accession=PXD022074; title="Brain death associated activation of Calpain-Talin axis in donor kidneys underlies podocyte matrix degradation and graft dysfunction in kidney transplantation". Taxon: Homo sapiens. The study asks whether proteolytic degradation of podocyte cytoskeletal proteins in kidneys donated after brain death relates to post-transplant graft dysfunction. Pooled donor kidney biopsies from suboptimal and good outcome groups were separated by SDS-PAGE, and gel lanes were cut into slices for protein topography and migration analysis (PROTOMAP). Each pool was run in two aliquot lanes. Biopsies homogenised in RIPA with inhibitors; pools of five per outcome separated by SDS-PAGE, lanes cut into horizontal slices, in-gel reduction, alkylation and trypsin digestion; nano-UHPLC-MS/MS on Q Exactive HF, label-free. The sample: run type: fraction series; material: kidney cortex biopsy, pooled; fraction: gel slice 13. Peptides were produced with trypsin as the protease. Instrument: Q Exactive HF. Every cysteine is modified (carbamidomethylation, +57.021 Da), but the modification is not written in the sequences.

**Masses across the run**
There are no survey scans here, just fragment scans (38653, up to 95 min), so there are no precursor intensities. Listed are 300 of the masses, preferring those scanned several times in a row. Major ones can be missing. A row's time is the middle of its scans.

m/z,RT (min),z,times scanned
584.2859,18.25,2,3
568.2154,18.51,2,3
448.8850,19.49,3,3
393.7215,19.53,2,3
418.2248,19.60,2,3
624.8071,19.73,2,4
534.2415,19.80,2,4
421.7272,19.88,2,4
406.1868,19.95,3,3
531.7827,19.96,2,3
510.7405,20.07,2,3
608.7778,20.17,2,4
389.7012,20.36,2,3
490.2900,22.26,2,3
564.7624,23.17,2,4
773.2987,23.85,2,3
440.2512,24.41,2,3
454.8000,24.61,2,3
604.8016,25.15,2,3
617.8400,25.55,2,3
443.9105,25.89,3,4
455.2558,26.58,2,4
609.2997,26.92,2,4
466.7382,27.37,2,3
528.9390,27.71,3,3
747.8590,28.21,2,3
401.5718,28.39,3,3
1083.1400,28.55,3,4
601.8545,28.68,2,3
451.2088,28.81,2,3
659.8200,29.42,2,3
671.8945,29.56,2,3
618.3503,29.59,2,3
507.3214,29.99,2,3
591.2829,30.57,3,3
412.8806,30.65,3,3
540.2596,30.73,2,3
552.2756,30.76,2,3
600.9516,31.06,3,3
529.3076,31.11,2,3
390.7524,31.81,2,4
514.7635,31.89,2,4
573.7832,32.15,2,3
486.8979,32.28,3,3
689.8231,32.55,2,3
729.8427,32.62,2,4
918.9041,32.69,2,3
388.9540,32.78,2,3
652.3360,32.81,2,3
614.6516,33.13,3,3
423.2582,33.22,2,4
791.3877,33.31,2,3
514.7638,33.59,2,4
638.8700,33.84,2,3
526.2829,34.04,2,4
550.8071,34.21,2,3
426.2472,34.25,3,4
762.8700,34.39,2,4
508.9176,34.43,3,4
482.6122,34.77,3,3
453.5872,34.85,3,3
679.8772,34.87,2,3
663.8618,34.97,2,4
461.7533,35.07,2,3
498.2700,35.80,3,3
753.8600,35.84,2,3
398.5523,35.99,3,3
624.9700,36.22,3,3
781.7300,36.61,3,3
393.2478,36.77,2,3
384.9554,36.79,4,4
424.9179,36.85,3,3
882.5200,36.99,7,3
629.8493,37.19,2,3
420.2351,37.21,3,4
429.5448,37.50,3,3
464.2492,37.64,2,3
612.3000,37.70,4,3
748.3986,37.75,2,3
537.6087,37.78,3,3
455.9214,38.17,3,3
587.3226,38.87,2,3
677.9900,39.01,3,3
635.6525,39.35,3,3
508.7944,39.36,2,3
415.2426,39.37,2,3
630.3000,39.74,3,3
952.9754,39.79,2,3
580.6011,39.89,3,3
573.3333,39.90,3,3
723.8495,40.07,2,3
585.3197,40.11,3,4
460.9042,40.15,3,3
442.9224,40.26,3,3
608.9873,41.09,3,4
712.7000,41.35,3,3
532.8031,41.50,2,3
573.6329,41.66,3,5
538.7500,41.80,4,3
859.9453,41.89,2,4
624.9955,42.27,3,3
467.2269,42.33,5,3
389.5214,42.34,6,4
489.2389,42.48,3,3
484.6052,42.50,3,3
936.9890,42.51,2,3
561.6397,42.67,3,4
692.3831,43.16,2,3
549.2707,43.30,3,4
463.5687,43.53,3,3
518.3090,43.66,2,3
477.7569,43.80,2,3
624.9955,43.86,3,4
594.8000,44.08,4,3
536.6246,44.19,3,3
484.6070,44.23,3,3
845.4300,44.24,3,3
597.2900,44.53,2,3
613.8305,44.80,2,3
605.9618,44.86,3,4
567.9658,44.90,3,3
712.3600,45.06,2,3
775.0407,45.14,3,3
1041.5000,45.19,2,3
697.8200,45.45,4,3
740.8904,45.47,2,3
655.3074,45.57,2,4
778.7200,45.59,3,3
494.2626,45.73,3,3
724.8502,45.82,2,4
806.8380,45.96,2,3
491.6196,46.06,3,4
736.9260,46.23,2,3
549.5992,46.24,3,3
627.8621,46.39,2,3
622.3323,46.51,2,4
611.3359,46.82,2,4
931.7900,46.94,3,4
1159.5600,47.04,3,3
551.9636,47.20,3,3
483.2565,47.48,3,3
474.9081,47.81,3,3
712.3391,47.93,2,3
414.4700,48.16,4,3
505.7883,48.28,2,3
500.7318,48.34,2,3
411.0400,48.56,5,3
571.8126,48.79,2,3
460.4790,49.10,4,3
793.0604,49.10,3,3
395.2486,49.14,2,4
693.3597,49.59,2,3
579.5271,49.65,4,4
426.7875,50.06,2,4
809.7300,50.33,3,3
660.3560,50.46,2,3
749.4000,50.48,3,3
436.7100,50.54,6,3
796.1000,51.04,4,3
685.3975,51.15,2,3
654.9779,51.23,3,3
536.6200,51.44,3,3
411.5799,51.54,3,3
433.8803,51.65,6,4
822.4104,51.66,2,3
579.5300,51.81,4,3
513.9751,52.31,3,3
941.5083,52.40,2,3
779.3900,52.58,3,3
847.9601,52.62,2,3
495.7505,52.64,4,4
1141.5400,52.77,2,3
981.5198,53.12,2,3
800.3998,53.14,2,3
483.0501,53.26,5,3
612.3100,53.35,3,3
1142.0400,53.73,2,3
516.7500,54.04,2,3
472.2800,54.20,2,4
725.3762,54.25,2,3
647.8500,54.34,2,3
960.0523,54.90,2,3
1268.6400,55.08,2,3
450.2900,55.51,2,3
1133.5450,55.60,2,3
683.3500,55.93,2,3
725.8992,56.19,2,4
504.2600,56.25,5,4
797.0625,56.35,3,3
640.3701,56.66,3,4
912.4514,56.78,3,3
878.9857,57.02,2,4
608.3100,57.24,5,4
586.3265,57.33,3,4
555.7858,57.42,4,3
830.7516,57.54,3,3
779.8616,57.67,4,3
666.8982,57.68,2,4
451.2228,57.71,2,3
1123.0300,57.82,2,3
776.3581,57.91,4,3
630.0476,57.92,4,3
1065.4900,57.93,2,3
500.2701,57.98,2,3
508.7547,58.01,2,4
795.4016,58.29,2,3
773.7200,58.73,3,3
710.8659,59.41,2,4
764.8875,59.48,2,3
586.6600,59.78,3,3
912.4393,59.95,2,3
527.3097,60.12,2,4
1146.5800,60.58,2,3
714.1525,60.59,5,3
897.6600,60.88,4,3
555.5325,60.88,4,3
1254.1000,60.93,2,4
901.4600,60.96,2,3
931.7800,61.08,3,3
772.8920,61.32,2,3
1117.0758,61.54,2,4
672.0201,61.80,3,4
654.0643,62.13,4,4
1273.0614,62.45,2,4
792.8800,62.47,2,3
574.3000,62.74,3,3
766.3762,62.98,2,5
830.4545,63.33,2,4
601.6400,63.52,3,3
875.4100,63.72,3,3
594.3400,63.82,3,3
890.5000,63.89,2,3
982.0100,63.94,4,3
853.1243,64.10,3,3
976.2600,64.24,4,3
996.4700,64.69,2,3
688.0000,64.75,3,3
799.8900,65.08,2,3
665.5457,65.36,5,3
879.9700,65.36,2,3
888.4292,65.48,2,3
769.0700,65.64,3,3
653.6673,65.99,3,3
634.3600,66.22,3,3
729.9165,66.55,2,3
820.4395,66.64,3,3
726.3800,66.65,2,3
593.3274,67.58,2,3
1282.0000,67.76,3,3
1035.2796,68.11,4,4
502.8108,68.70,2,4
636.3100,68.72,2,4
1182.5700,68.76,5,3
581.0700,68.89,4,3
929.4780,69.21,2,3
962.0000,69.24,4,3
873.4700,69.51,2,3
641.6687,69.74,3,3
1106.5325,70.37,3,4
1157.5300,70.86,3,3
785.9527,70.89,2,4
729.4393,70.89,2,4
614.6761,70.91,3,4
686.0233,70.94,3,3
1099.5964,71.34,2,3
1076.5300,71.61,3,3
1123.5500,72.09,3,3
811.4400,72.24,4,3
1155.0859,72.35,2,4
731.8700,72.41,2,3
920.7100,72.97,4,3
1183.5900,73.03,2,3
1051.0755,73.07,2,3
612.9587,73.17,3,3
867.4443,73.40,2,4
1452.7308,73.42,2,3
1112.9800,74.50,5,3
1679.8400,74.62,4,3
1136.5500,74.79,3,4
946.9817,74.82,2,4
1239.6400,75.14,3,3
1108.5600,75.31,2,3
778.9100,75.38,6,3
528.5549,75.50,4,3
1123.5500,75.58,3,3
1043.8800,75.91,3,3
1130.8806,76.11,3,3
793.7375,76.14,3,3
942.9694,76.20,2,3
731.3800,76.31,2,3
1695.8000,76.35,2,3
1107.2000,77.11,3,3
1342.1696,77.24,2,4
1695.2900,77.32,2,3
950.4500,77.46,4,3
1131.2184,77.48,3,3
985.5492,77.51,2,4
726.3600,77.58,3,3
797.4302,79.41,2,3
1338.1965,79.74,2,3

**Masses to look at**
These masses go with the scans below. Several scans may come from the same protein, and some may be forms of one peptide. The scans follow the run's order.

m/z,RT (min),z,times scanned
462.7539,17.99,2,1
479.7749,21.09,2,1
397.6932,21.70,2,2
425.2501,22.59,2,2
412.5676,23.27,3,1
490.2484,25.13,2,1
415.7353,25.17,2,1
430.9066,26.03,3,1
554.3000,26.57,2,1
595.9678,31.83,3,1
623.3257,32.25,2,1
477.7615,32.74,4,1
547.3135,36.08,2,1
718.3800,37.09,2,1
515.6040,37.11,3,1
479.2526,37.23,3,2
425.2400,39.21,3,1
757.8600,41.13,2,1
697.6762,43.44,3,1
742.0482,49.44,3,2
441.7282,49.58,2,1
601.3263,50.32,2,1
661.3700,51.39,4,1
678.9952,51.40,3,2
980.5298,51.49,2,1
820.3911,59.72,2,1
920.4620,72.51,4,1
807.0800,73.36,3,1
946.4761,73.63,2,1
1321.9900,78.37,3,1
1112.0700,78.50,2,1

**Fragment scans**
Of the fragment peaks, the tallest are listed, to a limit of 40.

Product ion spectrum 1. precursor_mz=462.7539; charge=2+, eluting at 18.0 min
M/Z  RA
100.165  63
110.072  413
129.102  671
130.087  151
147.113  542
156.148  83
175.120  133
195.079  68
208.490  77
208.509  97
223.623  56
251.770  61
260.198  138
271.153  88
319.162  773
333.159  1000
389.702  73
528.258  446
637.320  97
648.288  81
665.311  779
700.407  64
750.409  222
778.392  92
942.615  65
Top hit: NRQEHLK
Conf.: favoured
Competing matches: -
Annotation: 333.159 -> b5++, 665.311 -> b5, 129.102 -> y1-H2O, 147.113 -> y1, 528.258 -> b4, 110.072 -> immonium H, 130.087 -> y1-NH3, 260.198 -> y2, 637.320 -> y5-NH3, 778.392 -> b6, 271.153 -> b2, 648.288 -> b5-NH3, 389.702 -> b6++

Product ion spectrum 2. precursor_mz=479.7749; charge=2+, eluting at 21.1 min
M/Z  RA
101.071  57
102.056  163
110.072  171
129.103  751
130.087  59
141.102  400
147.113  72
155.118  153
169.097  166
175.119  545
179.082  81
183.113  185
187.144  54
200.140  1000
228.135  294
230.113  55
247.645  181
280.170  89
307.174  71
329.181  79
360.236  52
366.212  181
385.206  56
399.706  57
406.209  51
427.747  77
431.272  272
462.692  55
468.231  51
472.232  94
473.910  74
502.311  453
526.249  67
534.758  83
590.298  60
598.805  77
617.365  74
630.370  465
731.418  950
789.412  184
Top hit: NLTQAAGKR
Conf.: secure
Competing matches: -
Annotation: 200.140 -> a2, 731.418 -> y7, 175.119 -> y1, 630.370 -> y6, 502.311 -> y5, 228.135 -> b2, 431.272 -> y4, 366.212 -> y7++, 329.181 -> b3, 307.174 -> y6-NH3++, 101.071 -> immonium Q, 230.113 -> internal-TQ, 360.236 -> y3

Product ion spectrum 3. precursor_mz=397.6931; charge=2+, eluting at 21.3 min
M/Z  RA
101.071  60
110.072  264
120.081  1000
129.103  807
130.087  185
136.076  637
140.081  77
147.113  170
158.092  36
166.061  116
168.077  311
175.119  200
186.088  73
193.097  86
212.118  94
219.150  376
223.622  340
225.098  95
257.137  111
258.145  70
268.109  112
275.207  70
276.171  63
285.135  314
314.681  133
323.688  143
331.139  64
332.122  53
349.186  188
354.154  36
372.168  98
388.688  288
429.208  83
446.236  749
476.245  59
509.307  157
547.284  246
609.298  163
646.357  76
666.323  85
Top hit: QGYPSSR
Conf.: secure
Competing matches: -
Annotation: 446.236 -> y4, 136.076 -> immonium Y, 223.622 -> y4++, 168.077 -> b2-H2O, 388.688 -> precursor-H2O++, 175.119 -> y1, 349.186 -> y3, 609.298 -> y5, 666.323 -> y6, 429.208 -> y4-NH3, 186.088 -> b2, 331.139 -> b3-H2O, 101.071 -> a1, 332.122 -> b3-NH3, 158.092 -> a2

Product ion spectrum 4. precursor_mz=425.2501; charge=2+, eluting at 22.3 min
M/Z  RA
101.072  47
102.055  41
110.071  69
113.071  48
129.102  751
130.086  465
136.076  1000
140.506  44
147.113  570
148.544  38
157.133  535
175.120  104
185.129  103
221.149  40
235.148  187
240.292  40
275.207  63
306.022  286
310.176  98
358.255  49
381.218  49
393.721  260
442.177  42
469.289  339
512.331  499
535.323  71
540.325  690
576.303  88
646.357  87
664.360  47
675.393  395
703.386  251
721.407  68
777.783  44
Top hit: RALQAYK
Conf.: uncertain
Competing matches: -
Annotation: 136.076 -> immonium Y, 129.102 -> y1-H2O, 540.325 -> b5, 147.113 -> y1, 157.133 -> internal-AL-CO, 512.331 -> a5, 130.086 -> y1-NH3, 675.393 -> a6, 469.289 -> b4, 703.386 -> b6, 235.148 -> b4++, 185.129 -> internal-AL, 310.176 -> y2, 381.218 -> y3, 101.072 -> immonium Q

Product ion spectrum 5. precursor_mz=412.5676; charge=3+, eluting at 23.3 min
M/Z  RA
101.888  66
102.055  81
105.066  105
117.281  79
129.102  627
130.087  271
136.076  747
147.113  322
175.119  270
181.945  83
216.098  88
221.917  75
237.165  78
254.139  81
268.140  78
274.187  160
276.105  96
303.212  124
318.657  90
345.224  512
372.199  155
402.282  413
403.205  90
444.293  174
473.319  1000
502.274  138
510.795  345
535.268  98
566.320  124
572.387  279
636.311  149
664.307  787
Top hit: SQRYEVAVRK
Conf.: secure
Competing matches: -
Annotation: 473.319 -> y4, 664.307 -> b5, 136.076 -> immonium Y, 129.102 -> y1-H2O, 402.282 -> y3, 510.795 -> y8++, 147.113 -> y1, 572.387 -> y5, 130.087 -> y1-NH3, 372.199 -> b3, 636.311 -> a5, 303.212 -> y2, 566.320 -> y9-NH3++, 535.268 -> b4, 216.098 -> b2, 102.055 -> immonium E, 237.165 -> y4++

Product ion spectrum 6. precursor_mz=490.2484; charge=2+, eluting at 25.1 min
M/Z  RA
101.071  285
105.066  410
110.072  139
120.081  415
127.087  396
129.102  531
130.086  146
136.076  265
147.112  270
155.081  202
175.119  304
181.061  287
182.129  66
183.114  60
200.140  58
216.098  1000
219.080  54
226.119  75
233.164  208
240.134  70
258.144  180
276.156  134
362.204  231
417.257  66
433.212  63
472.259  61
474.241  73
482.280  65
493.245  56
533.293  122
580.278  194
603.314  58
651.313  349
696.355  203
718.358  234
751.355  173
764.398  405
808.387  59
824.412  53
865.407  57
Top hit: SQIASMSQK
Conf.: secure
Competing matches: -
Annotation: 216.098 -> b2, 129.102 -> y1-H2O, 764.398 -> y7, 651.313 -> y6, 101.071 -> immonium Q, 147.112 -> y1, 362.204 -> y3, 580.278 -> y5, 258.144 -> y2-NH3, 130.086 -> y1-NH3, 493.245 -> y4

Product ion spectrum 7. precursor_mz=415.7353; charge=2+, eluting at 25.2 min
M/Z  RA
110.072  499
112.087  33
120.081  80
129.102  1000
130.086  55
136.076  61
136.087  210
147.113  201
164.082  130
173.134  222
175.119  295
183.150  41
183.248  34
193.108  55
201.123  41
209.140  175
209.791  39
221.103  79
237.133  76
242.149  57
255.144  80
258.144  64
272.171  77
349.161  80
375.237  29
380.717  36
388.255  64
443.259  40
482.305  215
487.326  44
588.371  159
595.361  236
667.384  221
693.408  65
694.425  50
Top hit: (+26)-HGQPIPR
Conf.: probable
Competing matches: -
Annotation: 110.072 -> immonium H, 175.119 -> y1, 667.384 -> y6, 482.305 -> y4, 136.087 -> a1, 164.082 -> b1, 255.144 -> y2-NH3, 349.161 -> b3, 221.103 -> b2, 272.171 -> y2, 193.108 -> a2, 112.087 -> immonium R-NH3

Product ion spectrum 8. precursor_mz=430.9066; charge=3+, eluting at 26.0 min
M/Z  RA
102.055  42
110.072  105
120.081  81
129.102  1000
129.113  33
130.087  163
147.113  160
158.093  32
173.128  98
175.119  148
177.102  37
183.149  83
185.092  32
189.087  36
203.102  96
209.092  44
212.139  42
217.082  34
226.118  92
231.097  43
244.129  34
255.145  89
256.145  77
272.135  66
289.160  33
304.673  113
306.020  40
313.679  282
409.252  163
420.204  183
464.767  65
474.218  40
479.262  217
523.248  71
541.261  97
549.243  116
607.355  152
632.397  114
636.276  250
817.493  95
Top hit: DKTEPIKGFQK
Conf.: secure
Competing matches: -
Annotation: 129.102 -> y1-H2O, 479.262 -> y4, 409.252 -> y7++, 130.087 -> y1-NH3, 147.113 -> y1, 607.355 -> y5, 817.493 -> y7, 226.118 -> b2-H2O, 120.081 -> immonium F, 464.767 -> y8-H2O++, 102.055 -> immonium E, 474.218 -> b4, 244.129 -> b2

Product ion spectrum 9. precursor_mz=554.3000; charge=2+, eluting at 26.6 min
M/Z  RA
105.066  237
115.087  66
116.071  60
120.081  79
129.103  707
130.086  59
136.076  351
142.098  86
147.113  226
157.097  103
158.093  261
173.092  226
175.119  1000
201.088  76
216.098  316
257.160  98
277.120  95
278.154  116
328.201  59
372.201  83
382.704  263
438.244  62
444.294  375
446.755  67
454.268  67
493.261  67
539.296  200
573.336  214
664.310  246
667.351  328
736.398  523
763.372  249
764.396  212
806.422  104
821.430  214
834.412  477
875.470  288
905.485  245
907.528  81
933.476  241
Against scan 5, this peptide measures about 128.10 Da lighter. Recurring here: that scan's b2, b3 and b5. Shifted by that mass, divided by the ion's charge: scan 5's y2 to 175.119 (y1 here), y5 to 444.294 (y4 here), y8++ to 446.755 (y7++ here).
Top hit: SQRYEVAVR
Conf.: secure
Competing matches: -
Annotation: 175.119 -> y1, 736.398 -> y6, 834.412 -> b7, 444.294 -> y4, 136.076 -> immonium Y, 216.098 -> b2, 875.470 -> y7-NH3, 158.093 -> y1-NH3, 763.372 -> b6, 664.310 -> b5, 905.485 -> a8, 933.476 -> b8, 573.336 -> y5, 806.422 -> a7, 257.160 -> y2-NH3, 372.201 -> b3, 446.755 -> y7++, 438.244 -> y7-NH3++, 328.201 -> y3-NH3

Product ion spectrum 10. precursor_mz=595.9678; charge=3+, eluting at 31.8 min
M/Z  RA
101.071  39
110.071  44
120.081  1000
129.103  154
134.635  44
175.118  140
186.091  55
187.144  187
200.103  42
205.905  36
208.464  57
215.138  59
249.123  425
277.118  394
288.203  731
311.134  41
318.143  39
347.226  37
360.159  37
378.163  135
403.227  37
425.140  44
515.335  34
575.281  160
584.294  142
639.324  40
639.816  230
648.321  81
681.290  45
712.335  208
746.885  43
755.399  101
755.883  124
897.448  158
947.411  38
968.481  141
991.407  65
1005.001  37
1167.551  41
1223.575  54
Top hit: FETLQAQAGKHGDDLR
Conf.: secure
Competing matches: -
Annotation: 120.081 -> immonium F, 288.203 -> y2, 249.123 -> a2, 277.118 -> b2, 639.816 -> y12-NH3++, 712.335 -> y6, 187.144 -> internal-TL-CO, 575.281 -> y5, 897.448 -> y8, 584.294 -> y11++, 968.481 -> y9, 175.118 -> y1, 378.163 -> b3, 755.399 -> y14++, 648.321 -> y12++, 215.138 -> internal-TL, 110.071 -> immonium H, 425.140 -> internal-HGDD, 746.885 -> y14-NH3++, 200.103 -> internal-QA, 639.324 -> y12-H2O++, 101.071 -> immonium Q, 403.227 -> y3, 360.159 -> b3-H2O

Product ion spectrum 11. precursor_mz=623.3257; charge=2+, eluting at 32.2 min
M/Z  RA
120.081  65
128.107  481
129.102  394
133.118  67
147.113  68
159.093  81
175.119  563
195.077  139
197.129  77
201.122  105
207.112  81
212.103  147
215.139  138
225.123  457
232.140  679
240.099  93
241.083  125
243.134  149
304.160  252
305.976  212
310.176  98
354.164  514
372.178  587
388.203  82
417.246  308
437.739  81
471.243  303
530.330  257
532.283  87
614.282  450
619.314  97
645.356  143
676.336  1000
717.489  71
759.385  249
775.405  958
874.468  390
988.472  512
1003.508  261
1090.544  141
Top hit: (ac)-LSEVVGSGKDGR
Conf.: probable
Competing matches: -
Annotation: 676.336 -> y7, 775.405 -> y8, 232.140 -> y2, 372.178 -> b3, 175.119 -> y1, 354.164 -> b3-H2O, 128.107 -> a1, 225.123 -> b2-H2O, 874.468 -> y9, 471.243 -> b4, 1003.508 -> y10, 243.134 -> b2, 1090.544 -> y11, 215.139 -> a2, 619.314 -> y6, 532.283 -> y5, 388.203 -> y8++, 437.739 -> y9++

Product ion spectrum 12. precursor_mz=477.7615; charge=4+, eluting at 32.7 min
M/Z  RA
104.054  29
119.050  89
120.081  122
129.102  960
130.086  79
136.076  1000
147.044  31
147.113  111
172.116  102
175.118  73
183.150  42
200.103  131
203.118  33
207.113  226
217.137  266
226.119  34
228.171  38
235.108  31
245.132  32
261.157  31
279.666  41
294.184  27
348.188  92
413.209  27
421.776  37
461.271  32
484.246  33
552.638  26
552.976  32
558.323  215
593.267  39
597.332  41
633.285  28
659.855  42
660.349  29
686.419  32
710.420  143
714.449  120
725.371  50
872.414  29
Top hit: YAQVKPDGTYVKPLSNK
Conf.: secure
Competing matches: -
Annotation: 136.076 -> immonium Y, 129.102 -> y1-H2O, 207.113 -> a2, 558.323 -> y5, 200.103 -> internal-AQ, 147.113 -> y1, 348.188 -> y3, 130.086 -> y1-NH3, 659.855 -> y12++, 279.666 -> y5++, 228.171 -> internal-VK, 686.419 -> y6, 461.271 -> y4, 235.108 -> b2, 261.157 -> y2, 633.285 -> internal-PDGTYV

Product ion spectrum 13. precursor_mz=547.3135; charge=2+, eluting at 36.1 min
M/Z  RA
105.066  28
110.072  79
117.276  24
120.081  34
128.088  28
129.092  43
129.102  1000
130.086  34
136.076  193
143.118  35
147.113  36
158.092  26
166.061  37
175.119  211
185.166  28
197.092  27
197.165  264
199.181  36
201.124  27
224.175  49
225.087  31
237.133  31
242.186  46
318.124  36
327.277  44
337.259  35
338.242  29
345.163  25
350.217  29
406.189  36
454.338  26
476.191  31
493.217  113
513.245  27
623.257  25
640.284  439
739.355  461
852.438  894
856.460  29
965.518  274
Top hit: KIIVFSACR
Conf.: secure
Competing matches: -
Annotation: 852.438 -> y7, 739.355 -> y6, 640.284 -> y5, 965.518 -> y8, 175.119 -> y1, 493.217 -> y4, 224.175 -> b2-H2O, 242.186 -> b2, 327.277 -> a3, 318.124 -> y2-NH3, 406.189 -> y3, 337.259 -> b3-H2O, 120.081 -> immonium F, 476.191 -> y4-NH3, 338.242 -> b3-NH3, 158.092 -> y1-NH3, 454.338 -> b4, 623.257 -> y5-NH3

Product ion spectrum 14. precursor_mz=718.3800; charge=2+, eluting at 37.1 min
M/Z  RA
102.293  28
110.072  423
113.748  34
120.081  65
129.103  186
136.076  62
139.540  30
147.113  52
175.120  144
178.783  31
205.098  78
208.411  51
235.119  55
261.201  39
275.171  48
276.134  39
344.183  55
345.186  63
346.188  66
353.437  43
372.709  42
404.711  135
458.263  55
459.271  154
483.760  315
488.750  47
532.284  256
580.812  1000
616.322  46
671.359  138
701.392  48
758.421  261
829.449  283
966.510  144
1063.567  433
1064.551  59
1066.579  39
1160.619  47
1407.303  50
Top hit: FGAPPHAGGGIGLER
Conf.: probable
Competing matches: -
Annotation: 580.812 -> y12++, 1063.567 -> y11, 110.072 -> immonium H, 483.760 -> y10++, 829.449 -> y9, 758.421 -> y8, 532.284 -> y11++, 175.120 -> y1, 966.510 -> y10, 205.098 -> b2, 120.081 -> immonium F, 235.119 -> internal-PH, 701.392 -> y7, 1160.619 -> y12, 616.322 -> y13++, 276.134 -> b3

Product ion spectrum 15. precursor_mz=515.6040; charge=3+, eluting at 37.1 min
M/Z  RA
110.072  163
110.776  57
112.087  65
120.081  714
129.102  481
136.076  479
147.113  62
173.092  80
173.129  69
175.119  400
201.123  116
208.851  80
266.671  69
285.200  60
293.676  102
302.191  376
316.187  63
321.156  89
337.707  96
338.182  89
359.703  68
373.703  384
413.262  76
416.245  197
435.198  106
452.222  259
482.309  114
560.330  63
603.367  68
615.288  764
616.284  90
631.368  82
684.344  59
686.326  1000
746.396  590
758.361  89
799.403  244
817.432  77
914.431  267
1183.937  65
Top hit: RKQFADIAYNYR
Conf.: secure
Competing matches: -
Annotation: 686.326 -> y5, 615.288 -> y4, 120.081 -> immonium F, 746.396 -> b6, 136.076 -> immonium Y, 175.119 -> y1, 373.703 -> b6++, 914.431 -> y7, 452.222 -> y3, 799.403 -> y6, 435.198 -> y3-NH3, 338.182 -> y2, 321.156 -> y2-NH3, 631.368 -> b5, 413.262 -> b3, 112.087 -> immonium R-NH3, 560.330 -> b4, 316.187 -> b5++, 285.200 -> b2

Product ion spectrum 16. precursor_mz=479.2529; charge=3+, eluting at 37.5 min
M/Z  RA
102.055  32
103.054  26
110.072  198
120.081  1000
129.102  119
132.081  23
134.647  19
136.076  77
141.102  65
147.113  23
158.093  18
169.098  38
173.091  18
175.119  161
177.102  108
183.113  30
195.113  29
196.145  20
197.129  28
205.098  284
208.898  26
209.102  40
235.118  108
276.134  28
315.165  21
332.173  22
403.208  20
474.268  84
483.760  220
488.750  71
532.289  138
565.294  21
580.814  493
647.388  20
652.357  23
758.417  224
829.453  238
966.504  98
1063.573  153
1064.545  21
Same neutral mass as scan 14, at another charge and at about the same time. Shared peaks include that scan's y1, y8, y9, y10, y10++, y11, y11++ and y12++.
Top hit: FGAPPHAGGGIGLER
Conf.: secure
Competing matches: -
Annotation: 120.081 -> immonium F, 580.814 -> y12++, 205.098 -> b2, 829.453 -> y9, 758.417 -> y8, 483.760 -> y10++, 110.072 -> immonium H, 175.119 -> y1, 1063.573 -> y11, 532.289 -> y11++, 235.118 -> internal-PH, 177.102 -> a2, 966.504 -> y10, 474.268 -> y4, 141.102 -> internal-AP-CO, 209.102 -> internal-HA, 169.098 -> internal-AP, 102.055 -> immonium E, 195.113 -> internal-PP, 276.134 -> b3, 332.173 -> internal-PPH, 403.208 -> internal-APPH, 158.093 -> y1-NH3

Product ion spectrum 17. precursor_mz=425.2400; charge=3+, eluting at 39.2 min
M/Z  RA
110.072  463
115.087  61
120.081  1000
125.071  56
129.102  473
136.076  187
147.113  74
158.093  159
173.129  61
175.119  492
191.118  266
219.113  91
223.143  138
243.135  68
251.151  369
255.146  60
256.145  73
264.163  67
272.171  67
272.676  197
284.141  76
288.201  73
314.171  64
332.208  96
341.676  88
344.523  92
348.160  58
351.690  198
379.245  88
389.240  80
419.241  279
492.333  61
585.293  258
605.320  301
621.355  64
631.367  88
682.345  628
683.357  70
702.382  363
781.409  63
Top hit: KKDTVPWFPR
Conf.: secure
Competing matches: -
Annotation: 120.081 -> immonium F, 175.119 -> y1, 129.102 -> b2++, 605.320 -> y4, 419.241 -> y3, 351.690 -> y5++, 158.093 -> y1-NH3, 284.141 -> internal-PW, 256.145 -> internal-PW-CO, 272.171 -> y2, 255.146 -> y2-NH3
Further peaks fit a co-eluting peptide: KIHLVPCHLR/3 at m/z 424.92, with 288.201 -> y2, 379.245 -> b3, 492.333 -> b4, 585.293 -> y4, 682.345 -> y5, 781.409 -> y6

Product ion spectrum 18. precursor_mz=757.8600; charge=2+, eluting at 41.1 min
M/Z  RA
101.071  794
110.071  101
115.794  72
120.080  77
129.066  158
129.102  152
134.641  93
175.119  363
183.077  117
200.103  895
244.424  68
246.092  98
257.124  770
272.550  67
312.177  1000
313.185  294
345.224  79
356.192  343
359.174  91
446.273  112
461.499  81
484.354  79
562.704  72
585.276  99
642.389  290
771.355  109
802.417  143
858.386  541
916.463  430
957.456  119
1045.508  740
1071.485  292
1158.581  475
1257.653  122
Top hit: AQIMNVSWSADHR
Conf.: secure
Competing matches: -
Annotation: 312.177 -> y2, 200.103 -> b2, 101.071 -> immonium Q, 858.386 -> y7, 175.119 -> y1, 313.185 -> b3, 1071.485 -> y9, 957.456 -> y8, 183.077 -> b2-NH3, 771.355 -> y6, 110.071 -> immonium H, 585.276 -> y5, 246.092 -> internal-MN, 359.174 -> internal-IMN

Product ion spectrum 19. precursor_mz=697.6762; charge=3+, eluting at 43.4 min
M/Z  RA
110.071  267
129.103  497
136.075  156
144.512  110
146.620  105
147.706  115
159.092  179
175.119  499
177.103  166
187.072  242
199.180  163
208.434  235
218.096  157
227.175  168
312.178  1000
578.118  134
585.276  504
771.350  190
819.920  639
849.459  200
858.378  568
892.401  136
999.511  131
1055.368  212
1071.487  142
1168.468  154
Against scan 18, the neutral mass is about 576.30 Da heavier. Shared peaks include that scan's y1, y2, y5, y6, y7 and y9.
Top hit: GEVYKAQIMNVSWSADHR
Conf.: probable
Competing matches: -
Annotation: 312.178 -> y2, 858.378 -> y7, 585.276 -> y5, 175.119 -> y1, 110.071 -> immonium H, 187.072 -> b2, 771.350 -> y6, 159.092 -> immonium W, 136.075 -> immonium Y, 1071.487 -> y9

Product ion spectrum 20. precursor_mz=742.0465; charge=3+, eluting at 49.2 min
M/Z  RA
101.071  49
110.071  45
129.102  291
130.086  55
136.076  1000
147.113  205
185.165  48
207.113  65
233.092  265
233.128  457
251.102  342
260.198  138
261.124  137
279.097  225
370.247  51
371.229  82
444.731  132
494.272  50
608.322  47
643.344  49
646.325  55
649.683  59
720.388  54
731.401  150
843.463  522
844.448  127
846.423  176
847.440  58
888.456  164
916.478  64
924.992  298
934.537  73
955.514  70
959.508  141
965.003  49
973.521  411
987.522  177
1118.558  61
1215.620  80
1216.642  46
Top hit: YDPYTQRIEVLDNTQQLK
Conf.: probable
Competing matches: -
Annotation: 136.076 -> immonium Y, 843.463 -> y14++, 233.128 -> internal-PY-CO, 973.521 -> y16++, 251.102 -> a2, 924.992 -> y15++, 129.102 -> y1-H2O, 279.097 -> b2, 147.113 -> y1, 846.423 -> y7, 731.401 -> y6, 959.508 -> y8, 260.198 -> y2, 261.124 -> internal-PY, 371.229 -> y3-NH3, 916.478 -> y15-NH3++, 130.086 -> y1-NH3, 370.247 -> y3-H2O, 101.071 -> immonium Q, 965.003 -> y16-NH3++

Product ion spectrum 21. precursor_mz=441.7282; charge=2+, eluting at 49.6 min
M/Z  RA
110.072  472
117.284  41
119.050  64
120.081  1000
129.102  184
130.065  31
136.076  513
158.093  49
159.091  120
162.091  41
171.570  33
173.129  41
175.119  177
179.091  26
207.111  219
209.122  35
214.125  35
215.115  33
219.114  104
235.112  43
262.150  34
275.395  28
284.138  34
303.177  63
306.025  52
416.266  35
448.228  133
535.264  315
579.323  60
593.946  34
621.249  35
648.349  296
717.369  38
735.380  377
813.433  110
Top hit: FSLSWSR
Conf.: secure
Competing matches: -
Annotation: 120.081 -> immonium F, 735.380 -> y6, 535.264 -> y4, 648.349 -> y5, 207.111 -> a2, 175.119 -> y1, 448.228 -> y3, 159.091 -> immonium W, 158.093 -> y1-NH3, 235.112 -> b2, 717.369 -> y6-H2O, 262.150 -> y2

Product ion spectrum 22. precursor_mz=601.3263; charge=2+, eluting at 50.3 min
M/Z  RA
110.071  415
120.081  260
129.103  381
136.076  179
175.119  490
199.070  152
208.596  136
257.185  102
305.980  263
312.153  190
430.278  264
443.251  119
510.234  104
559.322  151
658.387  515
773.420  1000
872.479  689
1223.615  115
Top hit: ESIVDVEGVVR
Conf.: secure
Competing matches: -
Annotation: 773.420 -> y7, 872.479 -> y8, 658.387 -> y6, 175.119 -> y1, 430.278 -> y4, 312.153 -> b3-H2O, 199.070 -> b2-H2O, 559.322 -> y5

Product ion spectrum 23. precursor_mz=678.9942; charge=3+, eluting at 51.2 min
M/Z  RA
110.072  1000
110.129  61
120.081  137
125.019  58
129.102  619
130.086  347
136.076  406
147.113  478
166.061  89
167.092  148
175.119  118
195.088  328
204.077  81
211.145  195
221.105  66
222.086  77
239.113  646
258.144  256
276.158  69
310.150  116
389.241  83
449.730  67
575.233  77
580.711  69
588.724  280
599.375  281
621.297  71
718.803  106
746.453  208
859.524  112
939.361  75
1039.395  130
Top hit: THACYEYNHIFPLLEK
Conf.: secure
Competing matches: -
Annotation: 110.072 -> immonium H, 239.113 -> b2, 129.102 -> y1-H2O, 147.113 -> y1, 136.076 -> immonium Y, 130.086 -> y1-NH3, 599.375 -> y5, 588.724 -> b9++, 258.144 -> y2-H2O, 746.453 -> y6, 211.145 -> internal-PL, 120.081 -> immonium F, 1039.395 -> b8, 310.150 -> b3, 859.524 -> y7, 718.803 -> b11++, 389.241 -> y3, 276.158 -> y2, 221.105 -> b2-H2O

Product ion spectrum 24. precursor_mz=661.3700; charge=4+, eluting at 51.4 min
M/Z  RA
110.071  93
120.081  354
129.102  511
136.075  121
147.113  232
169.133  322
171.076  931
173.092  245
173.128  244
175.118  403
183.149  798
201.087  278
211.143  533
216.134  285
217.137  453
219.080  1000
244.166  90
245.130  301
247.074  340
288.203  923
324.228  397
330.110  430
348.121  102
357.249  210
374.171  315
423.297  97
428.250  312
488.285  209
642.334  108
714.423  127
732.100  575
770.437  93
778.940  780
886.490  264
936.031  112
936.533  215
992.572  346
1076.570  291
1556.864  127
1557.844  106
Top hit: DMTVPILVSKPPVFTGKDKTEPIK with an M+2 precursor
Conf.: probable
Competing matches: -
Annotation: 219.080 -> a2, 778.940 -> y14++, 732.100 -> y20+++, 129.102 -> y1-H2O, 330.110 -> b3-H2O, 324.228 -> internal-PIL, 120.081 -> immonium F, 992.572 -> y18++, 247.074 -> b2, 886.490 -> y16++, 147.113 -> y1, 936.533 -> y17++ 13C, 357.249 -> y3, 1556.864 -> y14, 936.031 -> y17++, 348.121 -> b3, 423.297 -> internal-VPIL

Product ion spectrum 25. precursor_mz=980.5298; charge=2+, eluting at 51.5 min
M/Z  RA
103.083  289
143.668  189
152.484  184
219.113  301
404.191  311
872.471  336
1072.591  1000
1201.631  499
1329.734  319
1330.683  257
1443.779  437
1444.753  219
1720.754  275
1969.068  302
Top hit: FAANINKESIVDVEGVVR
Conf.: probable
Competing matches: -
Annotation: 1072.591 -> y10, 1201.631 -> y11, 1443.779 -> y13, 872.471 -> y8, 1329.734 -> y12, 404.191 -> b4, 219.113 -> b2

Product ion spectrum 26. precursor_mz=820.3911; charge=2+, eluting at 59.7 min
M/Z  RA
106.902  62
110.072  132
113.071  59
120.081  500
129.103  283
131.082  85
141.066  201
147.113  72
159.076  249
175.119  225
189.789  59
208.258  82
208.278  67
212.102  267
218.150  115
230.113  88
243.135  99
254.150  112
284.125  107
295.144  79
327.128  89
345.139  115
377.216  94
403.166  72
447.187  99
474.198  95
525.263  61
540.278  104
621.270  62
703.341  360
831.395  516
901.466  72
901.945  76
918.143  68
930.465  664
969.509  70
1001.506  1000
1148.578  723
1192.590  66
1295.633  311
Top hit: GTADFFAVQYYTTR
Conf.: secure
Competing matches: -
Annotation: 1001.506 -> y8, 1148.578 -> y9, 930.465 -> y7, 831.395 -> y6, 120.081 -> immonium F, 703.341 -> y5, 1295.633 -> y10, 212.102 -> b3-H2O, 159.076 -> b2, 175.119 -> y1, 141.066 -> b2-H2O, 345.139 -> b4, 540.278 -> y4, 474.198 -> b5-H2O, 377.216 -> y3, 327.128 -> b4-H2O, 230.113 -> b3, 131.082 -> a2, 295.144 -> internal-FF, 621.270 -> b6-H2O

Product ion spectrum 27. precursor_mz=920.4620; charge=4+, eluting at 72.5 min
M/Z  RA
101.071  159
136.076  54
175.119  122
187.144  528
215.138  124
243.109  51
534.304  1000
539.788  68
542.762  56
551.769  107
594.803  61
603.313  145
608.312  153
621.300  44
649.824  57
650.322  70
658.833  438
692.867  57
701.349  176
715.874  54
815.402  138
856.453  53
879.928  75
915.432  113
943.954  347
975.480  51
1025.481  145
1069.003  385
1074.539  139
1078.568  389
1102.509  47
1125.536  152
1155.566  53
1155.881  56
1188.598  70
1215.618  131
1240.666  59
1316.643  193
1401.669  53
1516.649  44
Top hit: TIQELDRFANQILSYGAELDADHPGFKDPVYR
Conf.: secure
Competing matches: -
Annotation: 534.304 -> y4, 187.144 -> a2, 658.833 -> b11++, 1078.568 -> y9, 1069.003 -> y19++, 943.954 -> y17++, 1316.643 -> b11, 701.349 -> y12++, 101.071 -> immonium Q, 608.312 -> y10++, 1125.536 -> y20++, 1025.481 -> y18++, 1074.539 -> b9, 815.402 -> y14++, 1215.618 -> y10, 215.138 -> b2, 175.119 -> y1, 915.432 -> y16++, 879.928 -> y15++, 1188.598 -> b10, 650.322 -> b11-NH3++, 539.788 -> y9++, 594.803 -> b10++, 649.824 -> b11-H2O++, 136.076 -> immonium Y, 856.453 -> b7, 1401.669 -> y12, 1155.566 -> y30+++, 243.109 -> internal-NQ

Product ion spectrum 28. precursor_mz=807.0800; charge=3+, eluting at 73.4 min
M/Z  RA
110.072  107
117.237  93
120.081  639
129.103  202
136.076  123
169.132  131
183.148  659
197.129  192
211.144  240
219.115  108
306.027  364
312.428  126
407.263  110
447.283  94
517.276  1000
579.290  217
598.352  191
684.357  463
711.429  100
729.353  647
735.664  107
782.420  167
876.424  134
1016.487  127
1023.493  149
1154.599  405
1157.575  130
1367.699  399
Top hit: KGELGILQDAEIEFFPDPSWK
Conf.: probable
Competing matches: -
Annotation: 517.276 -> y4, 729.353 -> y6, 120.081 -> immonium F, 1154.599 -> b11, 129.103 -> y1-H2O, 598.352 -> b6, 1023.493 -> y8, 876.424 -> y7, 711.429 -> b7

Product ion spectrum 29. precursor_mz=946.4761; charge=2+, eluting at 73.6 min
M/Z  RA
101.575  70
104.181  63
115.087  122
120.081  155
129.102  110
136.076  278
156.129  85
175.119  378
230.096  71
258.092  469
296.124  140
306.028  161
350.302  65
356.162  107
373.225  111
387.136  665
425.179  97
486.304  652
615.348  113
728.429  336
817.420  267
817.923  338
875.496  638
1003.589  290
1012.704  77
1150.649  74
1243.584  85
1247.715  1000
Top hit: (pyro)-QFPCEPFKFLEPTLR
Conf.: secure
Competing matches: -
Annotation: 1247.715 -> y10, 387.136 -> internal-PCE, 486.304 -> y4, 875.496 -> y7, 258.092 -> internal-PC, 175.119 -> y1, 817.923 -> y13++ 13C, 728.429 -> y6, 1003.589 -> y8, 817.420 -> y13++, 120.081 -> immonium F, 615.348 -> y5, 373.225 -> internal-PFK, 356.162 -> b3, 1150.649 -> y9, 230.096 -> internal-PC-CO

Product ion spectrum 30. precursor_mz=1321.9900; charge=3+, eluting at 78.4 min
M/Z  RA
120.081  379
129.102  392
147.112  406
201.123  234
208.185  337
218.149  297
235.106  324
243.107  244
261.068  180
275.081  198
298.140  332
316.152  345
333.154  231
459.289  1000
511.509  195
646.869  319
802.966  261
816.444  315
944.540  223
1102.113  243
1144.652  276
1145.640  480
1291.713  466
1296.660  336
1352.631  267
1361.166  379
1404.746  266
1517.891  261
Top hit: LSDFGQETSYIEDNCNQN(deam)GAISLIFSLKEEVGALAK with an M+2 precursor
Conf.: uncertain
Competing matches: LSDFGQETSYIEDNCN(deam)QNGAISLIFSLKEEVGALAK with an M+2 precursor - outside chance; LSDFGQETSYIEDN(deam)CNQNGAISLIFSLKEEVGALAK with an M+2 precursor - outside chance; LSDFGQETSYIEDNCNQNGAISLIFSLKEEVGALAK with an M+3 precursor - outside chance
Annotation (best match): 459.289 -> y5, 1291.713 -> y12, 147.112 -> y1, 129.102 -> y1-H2O, 120.081 -> immonium F, 1361.166 -> y25++, 316.152 -> b3, 1296.660 -> y24++, 298.140 -> b3-H2O, 235.106 -> internal-FS, 816.444 -> y8, 218.149 -> y2, 1144.652 -> y11, 1517.891 -> y14, 802.966 -> y15++, 243.107 -> internal-NQ, 1102.113 -> y21++, 201.123 -> b2, 333.154 -> internal-FGQ, 944.540 -> y9, 275.081 -> internal-NC

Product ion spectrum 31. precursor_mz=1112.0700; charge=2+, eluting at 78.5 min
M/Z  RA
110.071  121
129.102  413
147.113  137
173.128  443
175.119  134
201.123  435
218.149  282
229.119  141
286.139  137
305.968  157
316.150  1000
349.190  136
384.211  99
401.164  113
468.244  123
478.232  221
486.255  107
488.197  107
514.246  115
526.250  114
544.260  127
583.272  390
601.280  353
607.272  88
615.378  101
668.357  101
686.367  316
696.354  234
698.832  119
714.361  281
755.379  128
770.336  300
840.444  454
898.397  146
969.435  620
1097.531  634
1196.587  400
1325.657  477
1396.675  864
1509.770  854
Top hit: SLDLDGIIAEVKAQYEEMAK
Conf.: secure
Competing matches: -
Annotation: 316.150 -> b3, 1396.675 -> y12, 1509.770 -> y13, 1097.531 -> y9, 969.435 -> y8, 1325.657 -> y11, 840.444 -> y15++, 173.128 -> a2, 201.123 -> b2, 129.102 -> y1-H2O, 1196.587 -> y10, 583.272 -> b6-H2O, 601.280 -> b6, 686.367 -> a7, 770.336 -> y6, 218.149 -> y2, 714.361 -> b7, 696.354 -> b7-H2O, 478.232 -> y4, 898.397 -> y7, 229.119 -> internal-LD, 286.139 -> internal-LDG, 147.113 -> y1, 349.190 -> y3, 755.379 -> y13++, 544.260 -> b5, 698.832 -> y12++, 526.250 -> b5-H2O, 401.164 -> internal-DLDG, 607.272 -> y5

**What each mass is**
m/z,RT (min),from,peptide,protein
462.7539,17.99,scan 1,NRQEHLK (uncertain),"B4GALT1, if the peptide is right"
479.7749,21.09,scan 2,NLTQAAGKR,DPH2
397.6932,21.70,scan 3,QGYPSSR,GBA3
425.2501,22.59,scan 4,RALQAYK (uncertain),"SHMT1, if the peptide is right"
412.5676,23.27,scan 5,SQRYEVAVRK,ACOX1
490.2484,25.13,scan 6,SQIASMSQK,GBA3
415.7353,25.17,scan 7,(+26)-HGQPIPR,PAH
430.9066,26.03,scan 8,DKTEPIKGFQK,DBT
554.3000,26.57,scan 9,SQRYEVAVR,ACOX1
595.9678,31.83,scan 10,FETLQAQAGKHGDDLR,KRT7 (or a close relative)
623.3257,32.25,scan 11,(ac)-LSEVVGSGKDGR,DBT
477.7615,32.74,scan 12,YAQVKPDGTYVKPLSNK,ACOX1
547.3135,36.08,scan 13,KIIVFSACR,ARHGAP1
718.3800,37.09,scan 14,FGAPPHAGGGIGLER,DARS1
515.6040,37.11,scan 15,RKQFADIAYNYR,PAH
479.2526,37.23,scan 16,FGAPPHAGGGIGLER,DARS1
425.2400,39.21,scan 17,KKDTVPWFPR,PAH
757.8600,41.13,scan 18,AQIMNVSWSADHR,DBT
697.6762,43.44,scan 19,GEVYKAQIMNVSWSADHR,DBT
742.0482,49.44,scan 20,YDPYTQRIEVLDNTQQLK,PAH
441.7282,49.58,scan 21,FSLSWSR,GBA3 (or a close relative)
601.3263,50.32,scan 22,ESIVDVEGVVR,DARS1
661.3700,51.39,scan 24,DMTVPILVSKPPVFTGKDKTEPIK with an M+2 precursor,DBT
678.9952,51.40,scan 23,THACYEYNHIFPLLEK,PAH
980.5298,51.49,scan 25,FAANINKESIVDVEGVVR,DARS1
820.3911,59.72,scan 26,GTADFFAVQYYTTR,GBA3
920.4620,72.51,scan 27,TIQELDRFANQILSYGAELDADHPGFKDPVYR,PAH
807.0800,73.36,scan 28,KGELGILQDAEIEFFPDPSWK,GBA3
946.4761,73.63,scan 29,(pyro)-QFPCEPFKFLEPTLR,DARS1
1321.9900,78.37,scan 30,LSDFGQETSYIEDNCNQN(deam)GAISLIFSLKEEVGALAK with an M+2 precursor (uncertain),PAH
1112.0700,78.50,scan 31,SLDLDGIIAEVKAQYEEMAK,KRT7 (or a close relative)

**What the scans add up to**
- Scans 3, 6, 21, 26 and 28: 5 peptides of Cytosolic beta-glucosidase (GBA3, Q9H227). These scans cover residues 76-82, 270-285, 299-312 and 321-341 of its 469 residues. 1 of the peptides could also come from a close relative.
- Scans 5, 9 and 12: 3 peptides of Peroxisomal acyl-coenzyme A oxidase 1 (ACOX1, Q15067). These scans cover residues 57-66 and 256-272 of its 660 residues.
- Scans 7, 15, 17, 20, 23, 27 and 30: 7 peptides of Phenylalanine-4-hydroxylase (PAH, P00439). These scans cover residues 15-50, 114-155, 158-176, 200-215 and 414-431 of its 452 residues.
- Scans 8, 11, 18, 19 and 24: 5 peptides of Lipoamide acyltransferase component of branched-chain alpha-keto acid dehydrogenase complex, mitochondrial (DBT, P11182). These scans cover residues 188-199, 234-261 and 436-453 of its 482 residues.
- Scans 10 and 31: 2 peptides of Keratin, type II cytoskeletal 7 (KRT7, P08729). These scans cover residues 254-273 and 287-302 of its 469 residues.
- Scans 14, 16, 22, 25 and 29: 4 peptides of Aspartate--tRNA ligase, cytoplasmic (DARS1, P14868). These scans cover residues 104-121, 331-345 and 461-475 of its 501 residues.